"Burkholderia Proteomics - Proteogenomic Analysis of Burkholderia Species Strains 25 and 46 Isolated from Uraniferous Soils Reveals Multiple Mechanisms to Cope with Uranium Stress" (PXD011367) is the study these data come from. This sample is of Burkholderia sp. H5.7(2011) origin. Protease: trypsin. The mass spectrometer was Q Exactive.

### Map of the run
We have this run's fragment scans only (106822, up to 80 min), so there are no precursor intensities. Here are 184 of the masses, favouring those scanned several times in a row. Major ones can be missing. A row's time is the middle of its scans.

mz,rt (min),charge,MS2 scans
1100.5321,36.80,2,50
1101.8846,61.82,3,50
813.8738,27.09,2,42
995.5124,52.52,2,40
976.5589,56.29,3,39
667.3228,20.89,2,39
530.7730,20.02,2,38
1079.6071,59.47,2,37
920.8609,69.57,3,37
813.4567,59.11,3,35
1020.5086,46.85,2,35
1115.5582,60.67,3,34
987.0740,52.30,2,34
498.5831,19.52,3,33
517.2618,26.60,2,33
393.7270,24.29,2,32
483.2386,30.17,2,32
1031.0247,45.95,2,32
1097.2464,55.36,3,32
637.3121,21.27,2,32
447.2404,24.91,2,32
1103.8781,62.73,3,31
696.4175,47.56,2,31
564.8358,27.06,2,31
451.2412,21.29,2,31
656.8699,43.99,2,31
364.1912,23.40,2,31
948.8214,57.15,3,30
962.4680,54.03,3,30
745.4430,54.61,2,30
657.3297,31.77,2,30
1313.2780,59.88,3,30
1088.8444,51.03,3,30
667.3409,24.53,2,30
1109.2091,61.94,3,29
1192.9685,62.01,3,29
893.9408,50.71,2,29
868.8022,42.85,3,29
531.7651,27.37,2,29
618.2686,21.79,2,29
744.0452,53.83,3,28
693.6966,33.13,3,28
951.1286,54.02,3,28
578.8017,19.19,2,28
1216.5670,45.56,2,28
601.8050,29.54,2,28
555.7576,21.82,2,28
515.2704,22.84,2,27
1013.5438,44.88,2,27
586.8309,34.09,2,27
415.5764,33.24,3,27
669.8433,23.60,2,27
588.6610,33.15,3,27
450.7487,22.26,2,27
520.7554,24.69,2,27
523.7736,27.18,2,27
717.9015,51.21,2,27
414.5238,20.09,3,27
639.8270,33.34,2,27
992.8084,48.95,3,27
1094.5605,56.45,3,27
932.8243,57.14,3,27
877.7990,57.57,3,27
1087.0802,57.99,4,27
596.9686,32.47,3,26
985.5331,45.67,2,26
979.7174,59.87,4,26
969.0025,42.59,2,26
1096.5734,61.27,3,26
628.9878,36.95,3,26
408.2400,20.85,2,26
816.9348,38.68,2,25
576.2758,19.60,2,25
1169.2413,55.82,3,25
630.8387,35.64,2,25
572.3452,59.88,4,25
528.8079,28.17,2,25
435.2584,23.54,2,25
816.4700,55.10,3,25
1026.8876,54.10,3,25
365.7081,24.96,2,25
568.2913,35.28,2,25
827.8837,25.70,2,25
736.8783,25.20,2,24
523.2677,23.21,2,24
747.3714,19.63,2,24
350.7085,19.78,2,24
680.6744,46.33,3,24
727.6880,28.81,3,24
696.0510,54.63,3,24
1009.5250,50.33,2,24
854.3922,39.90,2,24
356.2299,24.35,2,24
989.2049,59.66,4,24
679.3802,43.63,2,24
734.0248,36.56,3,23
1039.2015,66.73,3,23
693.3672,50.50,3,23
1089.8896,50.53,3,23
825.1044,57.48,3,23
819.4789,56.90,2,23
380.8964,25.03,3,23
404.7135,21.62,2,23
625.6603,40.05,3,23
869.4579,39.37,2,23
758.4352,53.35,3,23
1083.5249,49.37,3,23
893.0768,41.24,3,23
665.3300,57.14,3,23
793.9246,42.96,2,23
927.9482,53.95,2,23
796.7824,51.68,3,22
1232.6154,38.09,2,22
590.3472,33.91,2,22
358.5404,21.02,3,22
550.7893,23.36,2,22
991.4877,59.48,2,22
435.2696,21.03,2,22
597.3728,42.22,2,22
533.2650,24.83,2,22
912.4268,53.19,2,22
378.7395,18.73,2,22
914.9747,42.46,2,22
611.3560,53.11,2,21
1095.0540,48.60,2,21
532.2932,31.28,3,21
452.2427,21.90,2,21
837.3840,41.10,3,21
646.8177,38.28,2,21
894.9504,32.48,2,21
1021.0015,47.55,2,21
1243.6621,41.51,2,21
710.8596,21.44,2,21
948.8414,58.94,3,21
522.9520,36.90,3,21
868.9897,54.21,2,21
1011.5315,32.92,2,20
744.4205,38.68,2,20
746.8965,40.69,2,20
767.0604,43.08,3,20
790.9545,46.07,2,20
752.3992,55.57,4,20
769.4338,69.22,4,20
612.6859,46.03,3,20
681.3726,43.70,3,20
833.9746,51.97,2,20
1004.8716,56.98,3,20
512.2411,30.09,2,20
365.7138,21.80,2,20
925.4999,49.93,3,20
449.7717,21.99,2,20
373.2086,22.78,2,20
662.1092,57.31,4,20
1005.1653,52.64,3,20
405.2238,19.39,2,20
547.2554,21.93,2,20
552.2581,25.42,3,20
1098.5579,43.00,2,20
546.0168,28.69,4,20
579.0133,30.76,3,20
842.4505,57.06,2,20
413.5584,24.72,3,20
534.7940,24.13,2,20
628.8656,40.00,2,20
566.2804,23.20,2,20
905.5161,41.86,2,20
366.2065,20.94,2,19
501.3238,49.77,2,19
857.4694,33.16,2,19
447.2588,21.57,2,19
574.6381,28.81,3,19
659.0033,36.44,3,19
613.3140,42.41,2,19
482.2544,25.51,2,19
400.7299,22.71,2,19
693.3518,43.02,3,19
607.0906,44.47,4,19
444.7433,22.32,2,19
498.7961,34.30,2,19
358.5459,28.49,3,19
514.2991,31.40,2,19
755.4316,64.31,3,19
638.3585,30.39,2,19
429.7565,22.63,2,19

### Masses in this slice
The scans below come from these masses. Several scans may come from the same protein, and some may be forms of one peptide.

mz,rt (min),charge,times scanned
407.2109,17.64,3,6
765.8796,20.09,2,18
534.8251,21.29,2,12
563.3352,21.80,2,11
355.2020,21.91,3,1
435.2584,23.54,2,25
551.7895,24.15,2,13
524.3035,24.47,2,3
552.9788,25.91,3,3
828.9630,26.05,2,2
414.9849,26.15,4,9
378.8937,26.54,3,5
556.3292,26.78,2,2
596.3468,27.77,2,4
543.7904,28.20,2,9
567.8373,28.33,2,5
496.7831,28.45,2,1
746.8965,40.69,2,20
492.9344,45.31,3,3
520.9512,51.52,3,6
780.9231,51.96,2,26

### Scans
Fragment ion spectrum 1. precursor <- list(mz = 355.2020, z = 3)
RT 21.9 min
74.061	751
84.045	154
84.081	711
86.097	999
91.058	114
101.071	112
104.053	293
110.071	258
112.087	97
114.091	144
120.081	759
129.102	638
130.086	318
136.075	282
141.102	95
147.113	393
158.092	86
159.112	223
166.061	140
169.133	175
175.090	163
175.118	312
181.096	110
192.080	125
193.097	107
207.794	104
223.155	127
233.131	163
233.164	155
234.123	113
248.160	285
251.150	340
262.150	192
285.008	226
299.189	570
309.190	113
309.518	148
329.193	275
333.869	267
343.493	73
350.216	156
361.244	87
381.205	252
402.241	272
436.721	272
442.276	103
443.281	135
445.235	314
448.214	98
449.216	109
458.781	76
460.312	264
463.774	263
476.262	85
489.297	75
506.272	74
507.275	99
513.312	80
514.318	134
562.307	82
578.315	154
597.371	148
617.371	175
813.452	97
Putative peptide: M[Oxidation]ISVNRVTK [95%]
Source protein: Small ribosomal subunit protein uS5 (rpsE, A0AB74D489, Burkholderia ubonensis)
Peak annotations: 86.097 imm. L/I, 74.061 y1++, 84.081 imm. K-NH3, 129.102 y1-H2O, 147.113 y1, 130.086 y1-NH3, 104.053 imm. M, 248.160 y2, 402.241 y7++, 333.869 p-CH4SO+++, 617.371 y5, 233.131 a2, 350.216 y6-NH3++, 309.190 y5++, 112.087 imm. R-NH3, 458.781 y8++

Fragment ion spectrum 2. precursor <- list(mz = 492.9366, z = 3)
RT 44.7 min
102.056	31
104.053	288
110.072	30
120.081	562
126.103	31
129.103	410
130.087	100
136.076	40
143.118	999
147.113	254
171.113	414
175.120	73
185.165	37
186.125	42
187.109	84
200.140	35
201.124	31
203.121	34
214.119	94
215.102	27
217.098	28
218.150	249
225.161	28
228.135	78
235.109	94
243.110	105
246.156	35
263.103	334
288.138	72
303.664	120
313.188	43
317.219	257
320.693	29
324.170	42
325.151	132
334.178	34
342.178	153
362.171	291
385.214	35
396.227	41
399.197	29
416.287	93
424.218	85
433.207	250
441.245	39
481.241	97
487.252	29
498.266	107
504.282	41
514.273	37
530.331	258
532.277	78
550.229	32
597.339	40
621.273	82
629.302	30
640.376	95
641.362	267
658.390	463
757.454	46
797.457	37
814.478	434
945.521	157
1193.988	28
Putative peptide: AVFDVMGVQNVVAK [99%]
Source protein: Small ribosomal subunit protein uS5 (rpsE, A0AB74D489, Burkholderia ubonensis)
Peak annotations: 143.118 a2, 120.081 imm. F, 658.390 y6, 814.478 y8, 171.113 b2, 129.103 y1-H2O, 263.103 int FD, 362.171 int VFD, 104.053 imm. M, 641.362 y6-NH3, 530.331 y5, 317.219 y3, 147.113 y1, 433.207 b4, 218.150 y2, 945.521 y9, 342.178 int VQN, 243.110 int QN, 130.087 y1-NH3, 214.119 int NV, 235.109 int FD-CO, 416.287 y4, 187.109 int DV-CO, 532.277 b5, 228.135 int VQ, 288.138 int VMG, 757.454 y7, 313.188 int NVV, 186.125 int NV-CO, 504.282 a5, 441.245 int VQNV, 797.457 y8-NH3, 200.140 y2-H2O, 201.124 y2-NH3, 399.197 int GVQN, 215.102 int DV

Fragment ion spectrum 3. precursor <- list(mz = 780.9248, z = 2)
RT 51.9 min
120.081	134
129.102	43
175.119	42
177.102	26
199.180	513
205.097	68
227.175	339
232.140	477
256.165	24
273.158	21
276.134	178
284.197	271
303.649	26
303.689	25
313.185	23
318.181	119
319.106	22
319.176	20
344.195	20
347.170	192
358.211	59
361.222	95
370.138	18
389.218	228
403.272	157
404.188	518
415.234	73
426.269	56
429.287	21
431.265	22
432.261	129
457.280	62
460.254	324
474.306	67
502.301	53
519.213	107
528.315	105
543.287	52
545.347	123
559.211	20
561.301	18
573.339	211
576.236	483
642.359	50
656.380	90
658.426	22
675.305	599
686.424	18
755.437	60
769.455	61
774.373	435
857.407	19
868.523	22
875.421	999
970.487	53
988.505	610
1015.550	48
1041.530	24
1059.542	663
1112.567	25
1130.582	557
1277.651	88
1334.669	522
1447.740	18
Putative peptide: ILGFAALTVVGDGDGR [99%]
Source protein: Small ribosomal subunit protein uS5 (rpsE, A0AB74D489, Burkholderia ubonensis)
Peak annotations: 875.421 y9, 1059.542 y11, 988.505 y10, 675.305 y7, 1130.582 y12, 1334.669 y14, 404.188 y4, 199.180 a2, 576.236 y6, 232.140 y2, 774.373 y8, 227.175 b2, 284.197 b3, 389.218 int LGFA, 573.339 b6, 347.170 y3, 276.134 int GFA, 403.272 a4, 120.081 imm. F, 545.347 a6, 318.181 int LGF, 519.213 y5, 1277.651 y13, 205.097 int GF, 474.306 a5, 769.455 b8-H2O, 970.487 y10-H2O, 502.301 b5, 175.119 y1, 177.102 int GF-CO, 1112.567 y12-H2O, 256.165 int AAL, 1041.530 y11-H2O, 658.426 a7, 868.523 b9-H2O, 431.265 b4, 559.211 y6-NH3, 857.407 y9-H2O, 686.424 b7, 1447.740 y15

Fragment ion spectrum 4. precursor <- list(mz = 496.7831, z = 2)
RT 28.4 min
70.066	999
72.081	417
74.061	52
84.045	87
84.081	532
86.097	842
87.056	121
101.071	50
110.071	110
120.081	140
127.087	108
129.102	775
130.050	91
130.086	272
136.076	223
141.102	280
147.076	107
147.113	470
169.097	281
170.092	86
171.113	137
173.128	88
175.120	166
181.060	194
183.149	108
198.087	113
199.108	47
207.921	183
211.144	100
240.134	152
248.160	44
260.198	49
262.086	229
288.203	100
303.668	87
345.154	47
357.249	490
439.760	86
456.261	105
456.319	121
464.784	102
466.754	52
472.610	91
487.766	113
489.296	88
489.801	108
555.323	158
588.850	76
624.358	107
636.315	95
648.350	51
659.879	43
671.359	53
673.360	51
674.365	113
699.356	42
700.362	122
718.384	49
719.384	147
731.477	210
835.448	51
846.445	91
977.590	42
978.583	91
Putative peptide: NM[Oxidation]FKVPLK [99%]
Source protein: Small ribosomal subunit protein uS5 (rpsE, A0AB74D489, Burkholderia ubonensis)
Peak annotations: 70.066 imm. P, 86.097 imm. L/I, 129.102 y1-H2O, 84.081 imm. K-NH3, 357.249 y3, 147.113 y1, 72.081 imm. V, 130.086 y1-NH3, 262.086 b2, 731.477 y6, 120.081 imm. F, 87.056 a1, 456.319 y4, 198.087 b2-CH4SO, 183.149 int PL-CO, 464.784 p-CH4SO++, 211.144 int PL, 636.315 b5, 846.445 b7, 439.760 y7++, 260.198 y2, 345.154 b3-CH4SO

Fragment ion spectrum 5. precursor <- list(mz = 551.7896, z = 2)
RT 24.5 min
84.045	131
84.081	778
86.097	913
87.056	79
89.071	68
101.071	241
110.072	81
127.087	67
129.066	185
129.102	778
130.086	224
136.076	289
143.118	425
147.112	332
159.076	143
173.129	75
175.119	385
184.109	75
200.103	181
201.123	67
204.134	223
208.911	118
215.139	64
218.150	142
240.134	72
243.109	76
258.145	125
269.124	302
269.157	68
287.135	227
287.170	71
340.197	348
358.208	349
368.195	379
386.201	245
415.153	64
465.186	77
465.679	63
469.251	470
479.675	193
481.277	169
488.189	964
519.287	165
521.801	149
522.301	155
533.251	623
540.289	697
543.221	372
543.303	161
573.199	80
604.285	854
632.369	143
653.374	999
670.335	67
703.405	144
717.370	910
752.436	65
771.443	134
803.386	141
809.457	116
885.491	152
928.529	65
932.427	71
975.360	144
Putative peptide: AGTGVIAGGPM[Oxidation]R [99%]
Source protein: Small ribosomal subunit protein uS5 (rpsE, A0AB74D489, Burkholderia ubonensis)
Peak annotations: 653.374 y7-CH4SO, 86.097 imm. L/I, 717.370 y7, 604.285 y6, 540.289 y6-CH4SO, 533.251 y5, 469.251 y5-CH4SO, 175.119 y1, 368.195 b5-H2O, 358.208 a5, 269.124 b4-H2O, 386.201 b5, 101.071 a2, 287.135 b4, 129.066 b2, 481.277 b6-H2O, 258.145 int TGV, 809.457 y9-CH4SO, 240.134 int TGV-H2O, 752.436 y8-CH4SO

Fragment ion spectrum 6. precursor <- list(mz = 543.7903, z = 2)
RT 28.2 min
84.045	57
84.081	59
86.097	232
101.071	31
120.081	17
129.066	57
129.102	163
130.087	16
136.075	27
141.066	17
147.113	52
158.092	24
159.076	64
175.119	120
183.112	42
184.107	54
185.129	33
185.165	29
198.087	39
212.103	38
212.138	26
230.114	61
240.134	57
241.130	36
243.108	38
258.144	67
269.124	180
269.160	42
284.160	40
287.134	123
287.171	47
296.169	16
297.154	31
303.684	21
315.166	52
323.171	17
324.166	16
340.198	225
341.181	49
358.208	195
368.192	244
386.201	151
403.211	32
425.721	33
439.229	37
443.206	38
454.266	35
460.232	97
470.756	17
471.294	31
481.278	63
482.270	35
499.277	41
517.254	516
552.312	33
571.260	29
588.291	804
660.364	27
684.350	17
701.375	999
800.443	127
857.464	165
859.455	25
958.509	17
Against scan 5, the neutral mass is about 16.00 Da lighter. Shared peaks include scan 5's b2, b4, b5 and y1. Moved by the same mass: that scan's y5 to 517.254, y6 to 588.291, y7 to 701.375.
Putative peptide: AGTGVIAGGPMR [99%]
Source protein: Small ribosomal subunit protein uS5 (rpsE, A0AB74D489, Burkholderia ubonensis)
Peak annotations: 701.375 y7, 588.291 y6, 517.254 y5, 368.192 b5-H2O, 86.097 imm. L/I, 358.208 a5, 269.124 b4-H2O, 857.464 y9, 386.201 b5, 800.443 y8, 287.134 b4, 175.119 y1, 460.232 y4, 258.144 int TGV, 159.076 int GT, 481.278 b6-H2O, 230.114 b3, 129.066 b2, 240.134 int TGV-H2O, 315.166 int GTGV, 212.103 b3-H2O, 443.206 y4-NH3, 552.312 b7-H2O, 185.129 int IA, 403.211 y3, 101.071 a2, 571.260 y6-NH3, 158.092 y1-NH3, 141.066 int GT-H2O, 470.756 y10-H2O++, 684.350 y7-NH3, 958.509 y10

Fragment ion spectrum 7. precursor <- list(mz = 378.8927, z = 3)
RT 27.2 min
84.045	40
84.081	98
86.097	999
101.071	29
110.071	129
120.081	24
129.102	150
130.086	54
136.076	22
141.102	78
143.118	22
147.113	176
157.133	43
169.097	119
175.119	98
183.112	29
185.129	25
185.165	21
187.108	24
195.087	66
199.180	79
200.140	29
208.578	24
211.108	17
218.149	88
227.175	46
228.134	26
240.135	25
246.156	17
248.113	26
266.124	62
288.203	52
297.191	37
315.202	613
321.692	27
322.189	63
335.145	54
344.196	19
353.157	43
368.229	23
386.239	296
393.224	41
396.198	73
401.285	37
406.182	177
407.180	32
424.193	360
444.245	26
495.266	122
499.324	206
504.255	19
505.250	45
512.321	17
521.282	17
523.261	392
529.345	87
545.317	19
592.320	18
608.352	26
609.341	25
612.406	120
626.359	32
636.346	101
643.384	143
Putative peptide: HGASAVLLAPAK [99%]
Source protein: Small ribosomal subunit protein uS5 (rpsE, A0AB74D489, Burkholderia ubonensis)
Peak annotations: 86.097 imm. L/I, 315.202 y3, 523.261 b6, 424.193 b5, 386.239 y4, 499.324 y5, 406.182 b5-H2O, 147.113 y1, 129.102 y1-H2O, 110.071 imm. H, 495.266 a6, 612.406 y6, 169.097 int AP, 636.346 b7, 84.081 imm. K-NH3, 218.149 y2, 199.180 int LL-CO, 141.102 int AP-CO, 396.198 a5, 195.087 b2, 266.124 b3, 130.086 y1-NH3, 335.145 b4-H2O, 227.175 int LL, 505.250 b6-H2O, 157.133 int LA-CO, 353.157 b4, 297.191 y3-H2O, 200.140 y2-H2O, 608.352 a7, 248.113 b3-H2O, 240.135 int APA, 185.129 int LA, 368.229 y4-H2O

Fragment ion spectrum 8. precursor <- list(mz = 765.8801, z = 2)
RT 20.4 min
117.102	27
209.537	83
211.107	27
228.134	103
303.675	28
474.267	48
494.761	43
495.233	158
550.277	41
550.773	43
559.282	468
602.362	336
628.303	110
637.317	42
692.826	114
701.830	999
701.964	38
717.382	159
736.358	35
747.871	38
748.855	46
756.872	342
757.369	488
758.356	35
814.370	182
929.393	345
Putative peptide: VQADERDDGLREK [99%]
Source protein: Small ribosomal subunit protein uS5 (rpsE, A0AB74D489, Burkholderia ubonensis)
Peak annotations: 757.369 p-NH3++, 559.282 y9++, 929.393 b8, 756.872 p-H2O++, 602.362 y5, 814.370 b7, 717.382 y6, 692.826 b12++, 628.303 b11++, 228.134 b2, 550.773 y9-NH3++, 494.761 y8++, 550.277 y9-H2O++, 211.107 b2-NH3

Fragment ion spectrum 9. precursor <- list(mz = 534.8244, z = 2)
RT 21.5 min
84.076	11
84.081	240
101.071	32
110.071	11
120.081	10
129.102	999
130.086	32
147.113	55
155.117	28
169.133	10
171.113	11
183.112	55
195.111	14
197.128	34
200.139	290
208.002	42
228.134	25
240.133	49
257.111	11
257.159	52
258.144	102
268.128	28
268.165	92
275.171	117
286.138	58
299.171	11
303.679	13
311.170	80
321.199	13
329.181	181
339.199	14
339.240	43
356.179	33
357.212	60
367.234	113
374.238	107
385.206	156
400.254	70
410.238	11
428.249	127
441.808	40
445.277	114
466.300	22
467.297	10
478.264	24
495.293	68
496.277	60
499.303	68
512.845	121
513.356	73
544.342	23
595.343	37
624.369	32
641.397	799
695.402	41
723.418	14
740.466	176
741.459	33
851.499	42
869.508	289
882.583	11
Putative peptide: AKEVPVAVQK [99%]
Source protein: Small ribosomal subunit protein uS5 (rpsE, A0AB74D489, Burkholderia ubonensis)
Peak annotations: 129.102 y1-H2O, 641.397 y6, 200.139 b2, 869.508 y8, 84.081 imm. K-NH3, 329.181 b3, 740.466 y7, 428.249 b4, 275.171 y2, 445.277 y4, 367.234 int VPVA, 374.238 y3, 258.144 y2-NH3, 268.165 int PVA, 311.170 b3-H2O, 400.254 a4, 499.303 y9++, 495.293 int PVAVQ, 357.212 y3-NH3, 183.112 b2-NH3, 147.113 y1, 257.159 y2-H2O, 851.499 y8-H2O, 695.402 b7, 197.128 int VP, 130.086 y1-NH3, 624.369 b6, 101.071 imm. Q, 228.134 int VQ, 544.342 y5, 339.199 b7-H2O++, 321.199 y6++, 303.679 b6-H2O++, 410.238 b4-H2O, 171.113 int VA, 299.171 int AVQ, 169.133 int VP-CO

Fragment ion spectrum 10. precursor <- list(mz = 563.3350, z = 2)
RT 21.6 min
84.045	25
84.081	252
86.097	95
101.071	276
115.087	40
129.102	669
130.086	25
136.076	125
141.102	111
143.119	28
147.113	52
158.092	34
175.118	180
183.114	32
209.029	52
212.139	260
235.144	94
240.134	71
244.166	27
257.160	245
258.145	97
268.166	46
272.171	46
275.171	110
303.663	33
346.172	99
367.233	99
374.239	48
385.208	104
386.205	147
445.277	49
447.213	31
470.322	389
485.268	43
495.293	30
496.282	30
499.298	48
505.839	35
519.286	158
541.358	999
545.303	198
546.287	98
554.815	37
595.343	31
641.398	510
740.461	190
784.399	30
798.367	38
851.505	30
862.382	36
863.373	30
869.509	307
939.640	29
Compared with scan 9, the neutral mass is about 57.02 Da heavier. Recurring here: that scan's y1, y2, y3, y4, y6, y7 and y8. Shifted by that mass: scan 9's b2 to 257.160, b3 to 386.205, b4 to 485.268.
Putative peptide: [Carbamidomethyl]-AKEVPVAVQK [65%]; alternatively AK[Carbamidomethyl]EVPVAVQK [5%]
Too few site-determining ions to place the modification firmly.
Source protein: Small ribosomal subunit protein uS5 (rpsE, A0AB74D489, Burkholderia ubonensis), if the peptide is right
Peak annotations, assuming the first: 129.102 y1-H2O, 641.398 y6, 869.509 y8, 101.071 a1, 84.081 imm. K-NH3, 257.160 b2, 740.461 y7, 386.205 b3, 275.171 y2, 367.233 int VPVA, 258.145 y2-NH3, 240.134 b2-NH3, 147.113 y1, 445.277 y4, 374.239 y3, 268.166 int PVA, 485.268 b4, 554.815 p-NH3++, 851.505 b8, 495.293 int PVAVQ, 84.045 imm. E-H2O, 130.086 y1-NH3

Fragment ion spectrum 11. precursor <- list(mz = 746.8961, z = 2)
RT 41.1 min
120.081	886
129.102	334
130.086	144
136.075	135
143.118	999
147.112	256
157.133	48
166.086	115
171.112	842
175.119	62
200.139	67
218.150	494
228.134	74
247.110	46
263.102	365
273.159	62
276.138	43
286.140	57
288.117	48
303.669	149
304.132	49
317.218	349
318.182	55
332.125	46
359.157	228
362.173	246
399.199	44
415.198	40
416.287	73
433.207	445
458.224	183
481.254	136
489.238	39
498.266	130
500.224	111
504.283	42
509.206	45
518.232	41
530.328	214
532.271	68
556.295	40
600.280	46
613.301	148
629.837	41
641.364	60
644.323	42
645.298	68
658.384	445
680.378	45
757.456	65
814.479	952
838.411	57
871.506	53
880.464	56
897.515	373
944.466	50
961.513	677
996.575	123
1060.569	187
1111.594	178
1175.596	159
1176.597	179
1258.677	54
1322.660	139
Relative to scan 2, this peptide measures about 15.99 Da heavier. Recurring here: that scan's y1, y2, y3, y4, y5, y6, y7 and y8. Moved by the same mass: scan 2's y9 to 961.513.
Putative peptide: AVFDVM[Oxidation]GVQNVVAK [99%]
Source protein: Small ribosomal subunit protein uS5 (rpsE, A0AB74D489, Burkholderia ubonensis)
Peak annotations: 143.118 a2, 814.479 y8, 120.081 imm. F, 171.112 b2, 961.513 y9, 218.150 y2, 433.207 b4, 658.384 y6, 897.515 y9-CH4SO, 263.102 int FD, 317.218 y3, 129.102 y1-H2O, 147.112 y1, 362.173 int VFD, 530.328 y5, 1060.569 y10, 1176.597 y11 iso1, 1175.596 y11, 130.086 y1-NH3, 1322.660 y12, 481.254 y9++, 996.575 y10-CH4SO, 228.134 int VQ, 416.287 y4, 532.271 b5, 200.139 y2-H2O, 757.456 y7, 641.364 y6-NH3, 318.182 b3, 1258.677 y12-CH4SO, 304.132 int VM[Oxidation]G, 247.110 int VM[Oxidation], 509.206 int FDVM[Oxidation], 399.199 int GVQN, 504.283 a5, 415.198 b4-H2O

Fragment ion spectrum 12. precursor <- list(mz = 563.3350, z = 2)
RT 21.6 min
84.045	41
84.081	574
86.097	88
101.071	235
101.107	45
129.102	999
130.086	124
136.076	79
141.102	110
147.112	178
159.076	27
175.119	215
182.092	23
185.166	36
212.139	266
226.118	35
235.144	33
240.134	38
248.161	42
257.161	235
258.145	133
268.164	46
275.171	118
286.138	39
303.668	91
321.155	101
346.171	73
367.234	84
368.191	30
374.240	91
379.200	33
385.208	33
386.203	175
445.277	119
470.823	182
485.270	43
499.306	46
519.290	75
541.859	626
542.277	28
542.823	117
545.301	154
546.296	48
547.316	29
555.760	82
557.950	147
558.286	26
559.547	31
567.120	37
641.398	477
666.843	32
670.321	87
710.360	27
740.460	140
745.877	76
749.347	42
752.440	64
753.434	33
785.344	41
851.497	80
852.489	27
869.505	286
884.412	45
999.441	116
Relative to scan 9, the neutral mass is about 57.02 Da heavier. Shared peaks include that scan's y1, y2, y3, y4, y6, y7, y8 and y9++. Shifted by that mass: that scan's b2 to 257.161, b3 to 386.203, b4 to 485.270.
Putative peptide: [Carbamidomethyl]-AKEVPVAVQK [85%]
Source protein: Small ribosomal subunit protein uS5 (rpsE, A0AB74D489, Burkholderia ubonensis)
Peak annotations: 129.102 y1-H2O, 84.081 imm. K-NH3, 641.398 y6, 869.505 y8, 257.161 b2, 101.071 a1, 147.112 y1, 386.203 b3, 740.460 y7, 258.145 y2-NH3, 130.086 y1-NH3, 445.277 y4, 275.171 y2, 374.240 y3, 367.234 int VPVA, 851.497 b8, 268.164 int PVA, 499.306 y9++, 101.107 imm. K, 485.270 b4, 84.045 imm. E-H2O, 240.134 b2-NH3, 368.191 b3-H2O, 852.489 y8-NH3

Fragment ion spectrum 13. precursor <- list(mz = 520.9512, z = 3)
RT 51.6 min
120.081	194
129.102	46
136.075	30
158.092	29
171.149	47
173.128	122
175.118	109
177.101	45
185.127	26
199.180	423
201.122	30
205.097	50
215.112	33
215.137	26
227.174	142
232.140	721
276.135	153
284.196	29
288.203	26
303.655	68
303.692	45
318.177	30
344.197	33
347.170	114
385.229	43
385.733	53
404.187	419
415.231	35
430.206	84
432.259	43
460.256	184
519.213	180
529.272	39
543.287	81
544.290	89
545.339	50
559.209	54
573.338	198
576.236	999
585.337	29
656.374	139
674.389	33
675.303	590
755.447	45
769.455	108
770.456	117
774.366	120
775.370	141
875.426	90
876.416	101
Same neutral mass as scan 3, at another charge and at about the same time. Recurring here: scan 3's y2, y3, y4, y5, y6, y7, y8 and y9.
Putative peptide: ILGFAALTVVGDGDGR [99%]
Source protein: Small ribosomal subunit protein uS5 (rpsE, A0AB74D489, Burkholderia ubonensis)
Peak annotations: 576.236 y6, 232.140 y2, 675.303 y7, 199.180 a2, 404.187 y4, 573.338 b6, 120.081 imm. F, 519.213 y5, 276.135 int GFA, 227.174 b2, 173.128 int TV-CO, 774.366 y8, 347.170 y3, 175.118 y1, 769.455 b8-H2O, 875.426 y9, 559.209 y6-NH3, 205.097 int GF, 545.339 a6, 177.101 int GF-CO, 215.112 y2-NH3, 201.122 int TV, 284.196 b3, 158.092 y1-NH3, 215.137 int LT, 185.127 int AL

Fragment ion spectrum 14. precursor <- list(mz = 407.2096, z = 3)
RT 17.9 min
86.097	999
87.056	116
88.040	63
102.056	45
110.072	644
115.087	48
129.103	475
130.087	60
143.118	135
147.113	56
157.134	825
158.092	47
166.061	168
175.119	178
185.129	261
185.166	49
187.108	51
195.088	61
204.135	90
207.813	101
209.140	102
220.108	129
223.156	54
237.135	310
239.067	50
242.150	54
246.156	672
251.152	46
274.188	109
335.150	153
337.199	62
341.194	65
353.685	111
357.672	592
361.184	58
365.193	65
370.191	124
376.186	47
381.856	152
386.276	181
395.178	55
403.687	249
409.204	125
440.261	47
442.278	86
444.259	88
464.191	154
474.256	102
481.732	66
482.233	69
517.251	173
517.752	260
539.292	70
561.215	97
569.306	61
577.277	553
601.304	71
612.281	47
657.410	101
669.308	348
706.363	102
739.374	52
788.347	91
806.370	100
Putative peptide: NGTLQHEVHGK [99%]
Source protein: Small ribosomal subunit protein uS5 (rpsE, A0AB74D489, Burkholderia ubonensis)
Peak annotations: 86.097 imm. L/I, 110.072 imm. H, 129.103 y1-H2O, 409.204 y7-NH3++, 87.056 a1, 353.685 y6++, 706.363 y6, 474.256 y8++, 204.135 y2, 341.194 y3, 569.306 y5, 130.087 y1-NH3, 147.113 y1, 187.108 y2-NH3, 440.261 y4, 102.056 imm. E
Likely also present: ALAGVHGNHDAR [z=3] - 175.119 y1, 185.129 b2, 246.156 y2, 361.184 y3, 612.281 y5, 669.308 y6, 806.370 y7

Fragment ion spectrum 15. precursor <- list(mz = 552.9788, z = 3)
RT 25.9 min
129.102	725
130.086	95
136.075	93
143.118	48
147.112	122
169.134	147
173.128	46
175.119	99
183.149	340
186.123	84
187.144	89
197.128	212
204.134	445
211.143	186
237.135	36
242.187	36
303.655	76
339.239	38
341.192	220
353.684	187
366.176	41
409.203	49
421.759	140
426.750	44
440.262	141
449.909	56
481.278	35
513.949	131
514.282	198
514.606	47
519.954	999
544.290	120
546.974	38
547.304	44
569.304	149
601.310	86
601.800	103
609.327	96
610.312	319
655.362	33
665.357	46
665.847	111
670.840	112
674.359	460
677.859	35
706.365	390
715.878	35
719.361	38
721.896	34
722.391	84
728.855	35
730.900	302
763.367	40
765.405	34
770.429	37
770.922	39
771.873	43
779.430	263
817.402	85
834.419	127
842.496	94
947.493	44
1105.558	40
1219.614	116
Against scan 14, the neutral mass is about 437.31 Da heavier. Shared peaks include scan 14's y1, y2, y3, y4, y5, y6 and y6++.
Putative peptide: VPLKNGTLQHEVHGK [99%]
Source protein: Small ribosomal subunit protein uS5 (rpsE, A0AB74D489, Burkholderia ubonensis)
Peak annotations: 519.954 y14+++, 129.102 y1-H2O, 674.359 y12++, 204.134 y2, 706.365 y6, 610.312 y11++, 730.900 y13++, 779.430 y14++, 341.192 y3, 197.128 b2, 353.684 y6++, 211.143 b4-NH3++, 569.304 y5, 169.134 a2, 440.262 y4, 834.419 y7, 147.112 y1, 544.290 y10-H2O++, 1219.614 y11, 665.847 y12-NH3++, 601.800 y11-NH3++, 130.086 y1-NH3, 601.310 y11-H2O++, 817.402 y7-NH3, 186.123 y2-H2O, 722.391 y13-NH3++, 449.909 y12+++, 409.203 y7-NH3++, 665.357 y12-H2O++, 547.304 p-NH3+++, 947.493 y8, 366.176 int HEV, 770.922 y14-NH3++, 339.239 int PLK, 546.974 p-H2O+++, 770.429 y14-H2O++, 242.187 int LK, 237.135 int VH, 721.896 y13-H2O++

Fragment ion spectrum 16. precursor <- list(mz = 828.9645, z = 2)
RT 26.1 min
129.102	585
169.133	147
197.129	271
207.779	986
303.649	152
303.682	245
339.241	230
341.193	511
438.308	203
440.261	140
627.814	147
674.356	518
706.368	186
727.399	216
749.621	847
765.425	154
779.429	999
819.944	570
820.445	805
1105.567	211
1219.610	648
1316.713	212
Same neutral mass as scan 15, in a different charge state and at about the same time. Recurring here: scan 15's b2, y3, y4, y6, y11, y12++ and y14++.
Putative peptide: VPLKNGTLQHEVHGK [99%]
Source protein: Small ribosomal subunit protein uS5 (rpsE, A0AB74D489, Burkholderia ubonensis)
Peak annotations: 779.429 y14++, 820.445 p-NH3++, 1219.610 y11, 129.102 y1-H2O, 674.356 y12++, 341.193 y3, 197.129 b2, 339.241 int PLK, 727.399 b13++, 1316.713 b12, 1105.567 y10, 438.308 b4, 706.368 y6, 169.133 a2, 440.261 y4

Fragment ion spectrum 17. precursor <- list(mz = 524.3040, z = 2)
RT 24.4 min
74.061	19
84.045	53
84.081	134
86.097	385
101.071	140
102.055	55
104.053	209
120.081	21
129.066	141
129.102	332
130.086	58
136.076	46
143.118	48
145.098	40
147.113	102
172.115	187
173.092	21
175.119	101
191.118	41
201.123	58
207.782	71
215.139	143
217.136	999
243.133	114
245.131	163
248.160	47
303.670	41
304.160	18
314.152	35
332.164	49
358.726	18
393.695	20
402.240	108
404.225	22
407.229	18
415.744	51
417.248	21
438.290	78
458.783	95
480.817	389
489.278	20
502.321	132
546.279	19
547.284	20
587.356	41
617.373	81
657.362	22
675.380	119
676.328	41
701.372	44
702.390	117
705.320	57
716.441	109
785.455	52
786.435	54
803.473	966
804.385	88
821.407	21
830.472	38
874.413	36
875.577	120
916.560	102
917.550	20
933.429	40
Relative to scan 1, the neutral mass is about 15.99 Da lighter. Shared peaks include that scan's y1, y2, y5, y7++ and y8++.
Putative peptide: MISVNRVTK [99%]
Source protein: Small ribosomal subunit protein uS5 (rpsE, A0AB74D489, Burkholderia ubonensis)
Peak annotations: 217.136 a2, 803.473 y7, 86.097 imm. L/I, 129.102 y1-H2O, 104.053 imm. M, 245.131 b2, 84.081 imm. K-NH3, 716.441 y6, 402.240 y7++, 916.560 y8, 147.113 y1, 458.783 y8++, 617.373 y5, 130.086 y1-NH3, 201.123 int IS, 785.455 y7-H2O, 332.164 b3, 248.160 y2, 701.372 b6, 314.152 b3-H2O, 74.061 imm. T, 358.726 y6++

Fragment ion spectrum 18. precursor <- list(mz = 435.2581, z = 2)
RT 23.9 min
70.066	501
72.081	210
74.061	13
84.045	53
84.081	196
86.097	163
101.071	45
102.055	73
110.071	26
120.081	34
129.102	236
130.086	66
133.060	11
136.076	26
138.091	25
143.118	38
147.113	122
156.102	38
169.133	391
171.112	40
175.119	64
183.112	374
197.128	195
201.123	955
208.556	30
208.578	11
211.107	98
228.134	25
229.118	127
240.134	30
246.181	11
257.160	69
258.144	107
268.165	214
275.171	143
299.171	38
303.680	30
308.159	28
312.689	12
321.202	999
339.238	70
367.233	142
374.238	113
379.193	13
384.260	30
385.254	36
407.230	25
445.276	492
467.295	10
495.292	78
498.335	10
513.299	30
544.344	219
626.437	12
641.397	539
Against scan 9, this peptide measures about 199.13 Da lighter. The peaks in common include that scan's y1, y2, y3, y4, y5, y6 and y6++. Moved by the same mass: scan 9's b4 to 229.118 (b2 here).
Putative peptide: EVPVAVQK [99%]
Source protein: Small ribosomal subunit protein uS5 (rpsE, A0AB74D489, Burkholderia ubonensis)
Peak annotations: 321.202 y6++, 201.123 a2, 641.397 y6, 70.066 imm. P, 445.276 y4, 169.133 int VP-CO, 129.102 y1-H2O, 544.344 y5, 268.165 int PVA, 72.081 imm. V, 84.081 imm. K-NH3, 197.128 int VP, 275.171 y2, 367.233 int VPVA, 229.118 b2, 147.113 y1, 374.238 y3, 258.144 y2-NH3, 211.107 b2-H2O, 495.292 int PVAVQ, 102.055 a1, 257.160 y2-H2O, 130.086 y1-NH3, 84.045 imm. E-H2O, 101.071 imm. Q, 171.112 int VA, 143.118 int VA-CO, 299.171 int AVQ, 308.159 b3-H2O, 407.230 b4-H2O, 228.134 int VQ, 312.689 y6-NH3++

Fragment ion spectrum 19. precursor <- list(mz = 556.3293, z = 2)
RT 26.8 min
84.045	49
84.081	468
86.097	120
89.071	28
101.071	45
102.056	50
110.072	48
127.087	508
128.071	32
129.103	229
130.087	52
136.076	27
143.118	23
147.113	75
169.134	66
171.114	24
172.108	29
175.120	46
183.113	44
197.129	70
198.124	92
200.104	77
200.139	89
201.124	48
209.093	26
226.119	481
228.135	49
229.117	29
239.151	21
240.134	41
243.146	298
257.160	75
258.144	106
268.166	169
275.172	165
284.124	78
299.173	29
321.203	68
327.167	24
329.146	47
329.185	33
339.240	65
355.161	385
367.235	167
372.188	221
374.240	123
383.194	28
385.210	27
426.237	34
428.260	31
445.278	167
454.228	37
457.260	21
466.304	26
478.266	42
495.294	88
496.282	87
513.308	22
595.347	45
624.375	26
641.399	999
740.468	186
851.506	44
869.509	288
Against scan 12, the neutral mass is about 14.01 Da lighter. Recurring here: that scan's y1, y2, y3, y4, y6, y7 and y8. Moved by the same mass: that scan's b2 to 243.146, b3 to 372.188.
Putative peptide: AK[Carbamyl]EVPVAVQK [90%]
Source protein: Small ribosomal subunit protein uS5 (rpsE, A0AB74D489, Burkholderia ubonensis)
Peak annotations: 641.399 y6, 226.119 b2-NH3, 84.081 imm. K-NH3, 355.161 b3-NH3, 243.146 b2, 869.509 y8, 129.103 y1-H2O, 372.188 b3, 740.468 y7, 268.166 int PVA, 367.235 int VPVA, 445.278 y4, 275.172 y2, 374.240 y3, 258.144 y2-NH3, 200.139 int VQ-CO, 495.294 int PVAVQ, 147.113 y1, 257.160 y2-H2O, 197.129 int VP, 321.203 y6++, 169.134 int VP-CO, 130.087 y1-NH3, 102.056 imm. E, 84.045 imm. E-H2O, 228.135 int VQ, 201.124 int EV-CO, 101.071 imm. Q, 851.506 y8-H2O, 454.228 b4-NH3, 229.117 int EV, 299.173 int AVQ, 624.375 y6-NH3, 171.114 int VA, 143.118 int VA-CO

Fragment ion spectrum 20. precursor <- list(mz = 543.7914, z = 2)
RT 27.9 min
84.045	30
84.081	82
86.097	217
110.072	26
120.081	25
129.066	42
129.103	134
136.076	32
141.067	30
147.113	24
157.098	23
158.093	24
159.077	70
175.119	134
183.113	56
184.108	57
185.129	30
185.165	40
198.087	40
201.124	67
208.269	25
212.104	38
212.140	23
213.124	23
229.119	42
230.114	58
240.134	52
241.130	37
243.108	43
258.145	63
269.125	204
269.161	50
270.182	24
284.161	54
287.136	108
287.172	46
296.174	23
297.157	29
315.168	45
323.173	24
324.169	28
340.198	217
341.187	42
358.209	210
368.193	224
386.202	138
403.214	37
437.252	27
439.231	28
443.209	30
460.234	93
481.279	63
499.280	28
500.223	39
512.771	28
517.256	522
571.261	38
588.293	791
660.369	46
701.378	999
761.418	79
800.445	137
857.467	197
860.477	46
The same precursor as scan 6 and at about the same time. The peaks in common include that scan's y1, y3, y4, y5, y6, y7, y8 and y9.
Putative peptide: AGTGVIAGGPMR [99%]
Source protein: Small ribosomal subunit protein uS5 (rpsE, A0AB74D489, Burkholderia ubonensis)
Peak annotations: 701.378 y7, 588.293 y6, 517.256 y5, 368.193 b5-H2O, 86.097 imm. L/I, 358.209 a5, 269.125 b4-H2O, 857.467 y9, 386.202 b5, 800.445 y8, 175.119 y1, 129.103 int GV-CO, 287.136 b4, 460.234 y4, 159.077 int GT, 481.279 b6-H2O, 258.145 int TGV, 230.114 b3, 240.134 int TGV-H2O, 315.168 int GTGV, 129.066 b2, 212.104 b3-H2O, 571.261 y6-NH3, 403.214 y3, 185.129 int IA, 443.209 y4-NH3, 141.067 int GT-H2O, 158.093 y1-NH3, 270.182 int GVI, 157.098 int GV

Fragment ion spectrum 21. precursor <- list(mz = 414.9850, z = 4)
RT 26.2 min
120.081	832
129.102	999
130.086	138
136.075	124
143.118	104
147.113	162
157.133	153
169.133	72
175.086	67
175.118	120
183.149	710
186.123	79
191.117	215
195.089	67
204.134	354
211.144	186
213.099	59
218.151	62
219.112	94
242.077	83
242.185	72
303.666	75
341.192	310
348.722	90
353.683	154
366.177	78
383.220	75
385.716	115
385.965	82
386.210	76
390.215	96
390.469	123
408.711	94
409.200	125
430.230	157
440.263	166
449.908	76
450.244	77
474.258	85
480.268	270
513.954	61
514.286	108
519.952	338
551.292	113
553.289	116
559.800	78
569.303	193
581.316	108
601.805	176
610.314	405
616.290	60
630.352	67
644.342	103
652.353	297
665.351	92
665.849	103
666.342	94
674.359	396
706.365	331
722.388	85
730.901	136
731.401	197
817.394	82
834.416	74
The same neutral mass as scan 16, in a different charge state and at about the same time. Recurring here: that scan's y3, y4, y6 and y12++.
Putative peptide: VPLKNGTLQHEVHGK [99%]
Source protein: Small ribosomal subunit protein uS5 (rpsE, A0AB74D489, Burkholderia ubonensis)
Peak annotations: 129.102 y1-H2O, 610.314 y11++, 674.359 y12++, 204.134 y2, 519.952 y14+++, 706.365 y6, 341.192 y3, 731.401 y13++ iso1, 569.303 y5, 211.144 b4-NH3++, 601.805 y11-NH3++, 440.263 y4, 147.113 y1, 353.683 y6++, 130.086 y1-NH3, 730.901 y13++, 409.200 y7-NH3++, 390.469 y14++++ iso1, 553.289 y10++, 551.292 y5-H2O, 665.849 y12-NH3++, 390.215 y14++++, 408.711 y7-H2O++, 665.351 y12-H2O++, 722.388 y13-NH3++, 474.258 y8++, 817.394 y7-NH3, 186.123 y2-H2O, 366.177 int HEV, 450.244 y12+++ iso1, 449.908 y12+++, 834.416 y7, 169.133 a2, 242.185 int LK, 195.089 int HG

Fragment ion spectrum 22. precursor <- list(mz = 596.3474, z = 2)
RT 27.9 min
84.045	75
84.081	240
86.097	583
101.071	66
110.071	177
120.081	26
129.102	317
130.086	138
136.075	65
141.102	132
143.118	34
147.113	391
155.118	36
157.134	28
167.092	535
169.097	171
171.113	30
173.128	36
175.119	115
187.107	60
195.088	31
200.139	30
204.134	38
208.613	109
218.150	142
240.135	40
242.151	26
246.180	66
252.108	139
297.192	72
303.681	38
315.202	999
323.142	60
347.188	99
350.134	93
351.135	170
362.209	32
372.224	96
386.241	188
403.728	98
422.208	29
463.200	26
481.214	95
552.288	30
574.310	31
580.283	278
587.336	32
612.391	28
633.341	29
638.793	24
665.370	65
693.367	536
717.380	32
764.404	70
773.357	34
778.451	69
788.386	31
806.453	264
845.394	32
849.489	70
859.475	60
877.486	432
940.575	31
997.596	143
Against scan 7, the neutral mass is about 57.02 Da heavier. Recurring here: scan 7's y1, y2, y3 and y4. Moved by the same mass: scan 7's b2 to 252.108, b3 to 323.142, b5 to 481.214, b6 to 580.283, b7 to 693.367.
Putative peptide: H[Carbamidomethyl]GASAVLLAPAK [65%]; alternatively [Carbamidomethyl]-HGASAVLLAPAK [25%]
Too few site-determining ions to place the modification firmly.
Source protein: Small ribosomal subunit protein uS5 (rpsE, A0AB74D489, Burkholderia ubonensis)
Peak annotations, assuming the first: 315.202 y3, 86.097 imm. L/I, 693.367 b7, 167.092 a1, 877.486 b9, 147.113 y1, 129.102 y1-H2O, 580.283 b6, 806.453 b8, 84.081 imm. K-NH3, 386.241 y4, 110.071 imm. H, 169.097 int AP, 997.596 y11, 218.150 y2, 252.108 b2, 130.086 y1-NH3, 141.102 int AP-CO, 347.188 b7++, 403.728 b8++, 481.214 b5, 297.192 y3-H2O, 849.489 a9, 778.451 a8, 665.370 a7, 859.475 b9-H2O, 323.142 b3, 240.135 int APA, 143.118 int AV-CO, 587.336 p-H2O++, 940.575 y10, 200.139 y2-H2O, 171.113 int AV, 552.288 a6, 463.200 b5-H2O

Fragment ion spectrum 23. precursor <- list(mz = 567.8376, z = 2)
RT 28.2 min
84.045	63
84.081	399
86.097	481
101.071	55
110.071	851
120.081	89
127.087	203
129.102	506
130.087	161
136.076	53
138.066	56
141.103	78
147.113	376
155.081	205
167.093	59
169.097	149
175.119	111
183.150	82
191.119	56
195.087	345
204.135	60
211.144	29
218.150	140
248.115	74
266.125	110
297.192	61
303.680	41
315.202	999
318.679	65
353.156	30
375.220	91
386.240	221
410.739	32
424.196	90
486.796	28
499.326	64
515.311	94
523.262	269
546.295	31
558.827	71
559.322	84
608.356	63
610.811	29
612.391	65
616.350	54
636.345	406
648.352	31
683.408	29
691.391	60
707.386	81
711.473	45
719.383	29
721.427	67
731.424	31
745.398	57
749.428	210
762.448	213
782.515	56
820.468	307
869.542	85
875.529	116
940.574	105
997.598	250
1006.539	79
Same neutral mass as scan 7, in a different charge state. Recurring here: that scan's b5, b6, b7, y1, y2, y3, y4 and y5.
Putative peptide: HGASAVLLAPAK [99%]
Source protein: Small ribosomal subunit protein uS5 (rpsE, A0AB74D489, Burkholderia ubonensis)
Peak annotations: 315.202 y3, 110.071 imm. H, 129.102 y1-H2O, 86.097 imm. L/I, 636.345 b7, 84.081 imm. K-NH3, 147.113 y1, 195.087 b2, 820.468 b9, 523.262 b6, 997.598 y11, 386.240 y4, 749.428 b8, 130.087 y1-NH3, 169.097 int AP, 218.150 y2, 266.125 b3, 940.574 y10, 375.220 b8++, 424.196 b5, 869.542 y9, 559.322 p-NH3++, 141.103 int AP-CO, 248.115 b3-H2O, 558.827 p-H2O++, 318.679 b7++, 499.326 y5, 297.192 y3-H2O, 167.093 a2, 782.515 y8, 711.473 y7, 410.739 b9++, 731.424 b8-H2O, 353.156 b4

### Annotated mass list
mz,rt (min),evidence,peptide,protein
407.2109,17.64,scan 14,NGTLQHEVHGK,rpsE
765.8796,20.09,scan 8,VQADERDDGLREK,rpsE
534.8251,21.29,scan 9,AKEVPVAVQK,rpsE
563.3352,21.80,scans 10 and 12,[Carbamidomethyl]-AKEVPVAVQK,rpsE
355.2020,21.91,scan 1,M[Oxidation]ISVNRVTK,rpsE
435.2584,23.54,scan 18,EVPVAVQK,rpsE
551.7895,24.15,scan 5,AGTGVIAGGPM[Oxidation]R,rpsE
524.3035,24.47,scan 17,MISVNRVTK,rpsE
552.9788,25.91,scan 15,VPLKNGTLQHEVHGK,rpsE
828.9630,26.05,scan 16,VPLKNGTLQHEVHGK,rpsE
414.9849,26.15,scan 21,VPLKNGTLQHEVHGK,rpsE
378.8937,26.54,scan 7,HGASAVLLAPAK,rpsE
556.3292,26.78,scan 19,AK[Carbamyl]EVPVAVQK,rpsE
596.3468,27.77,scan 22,H[Carbamidomethyl]GASAVLLAPAK (site uncertain),rpsE
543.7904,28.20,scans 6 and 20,AGTGVIAGGPMR,rpsE
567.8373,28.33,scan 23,HGASAVLLAPAK,rpsE
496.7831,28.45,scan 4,NM[Oxidation]FKVPLK,rpsE
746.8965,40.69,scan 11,AVFDVM[Oxidation]GVQNVVAK,rpsE
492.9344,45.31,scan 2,AVFDVMGVQNVVAK,rpsE
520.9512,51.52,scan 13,ILGFAALTVVGDGDGR,rpsE
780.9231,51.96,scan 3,ILGFAALTVVGDGDGR,rpsE

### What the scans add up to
- Scans 1, 2, 3, 4, 5, 6, 7, 8, 9, 11, 12, 13, 14, 15, 16, 17, 18, 19, 20, 21, 22 and 23: 11 peptides of Small ribosomal subunit protein uS5 (rpsE, A0AB74D489, Burkholderia ubonensis). These scans cover residues 8-29, 36-51, 59-68 and 76-132 of its 172 residues. Scan 10 may belong here too.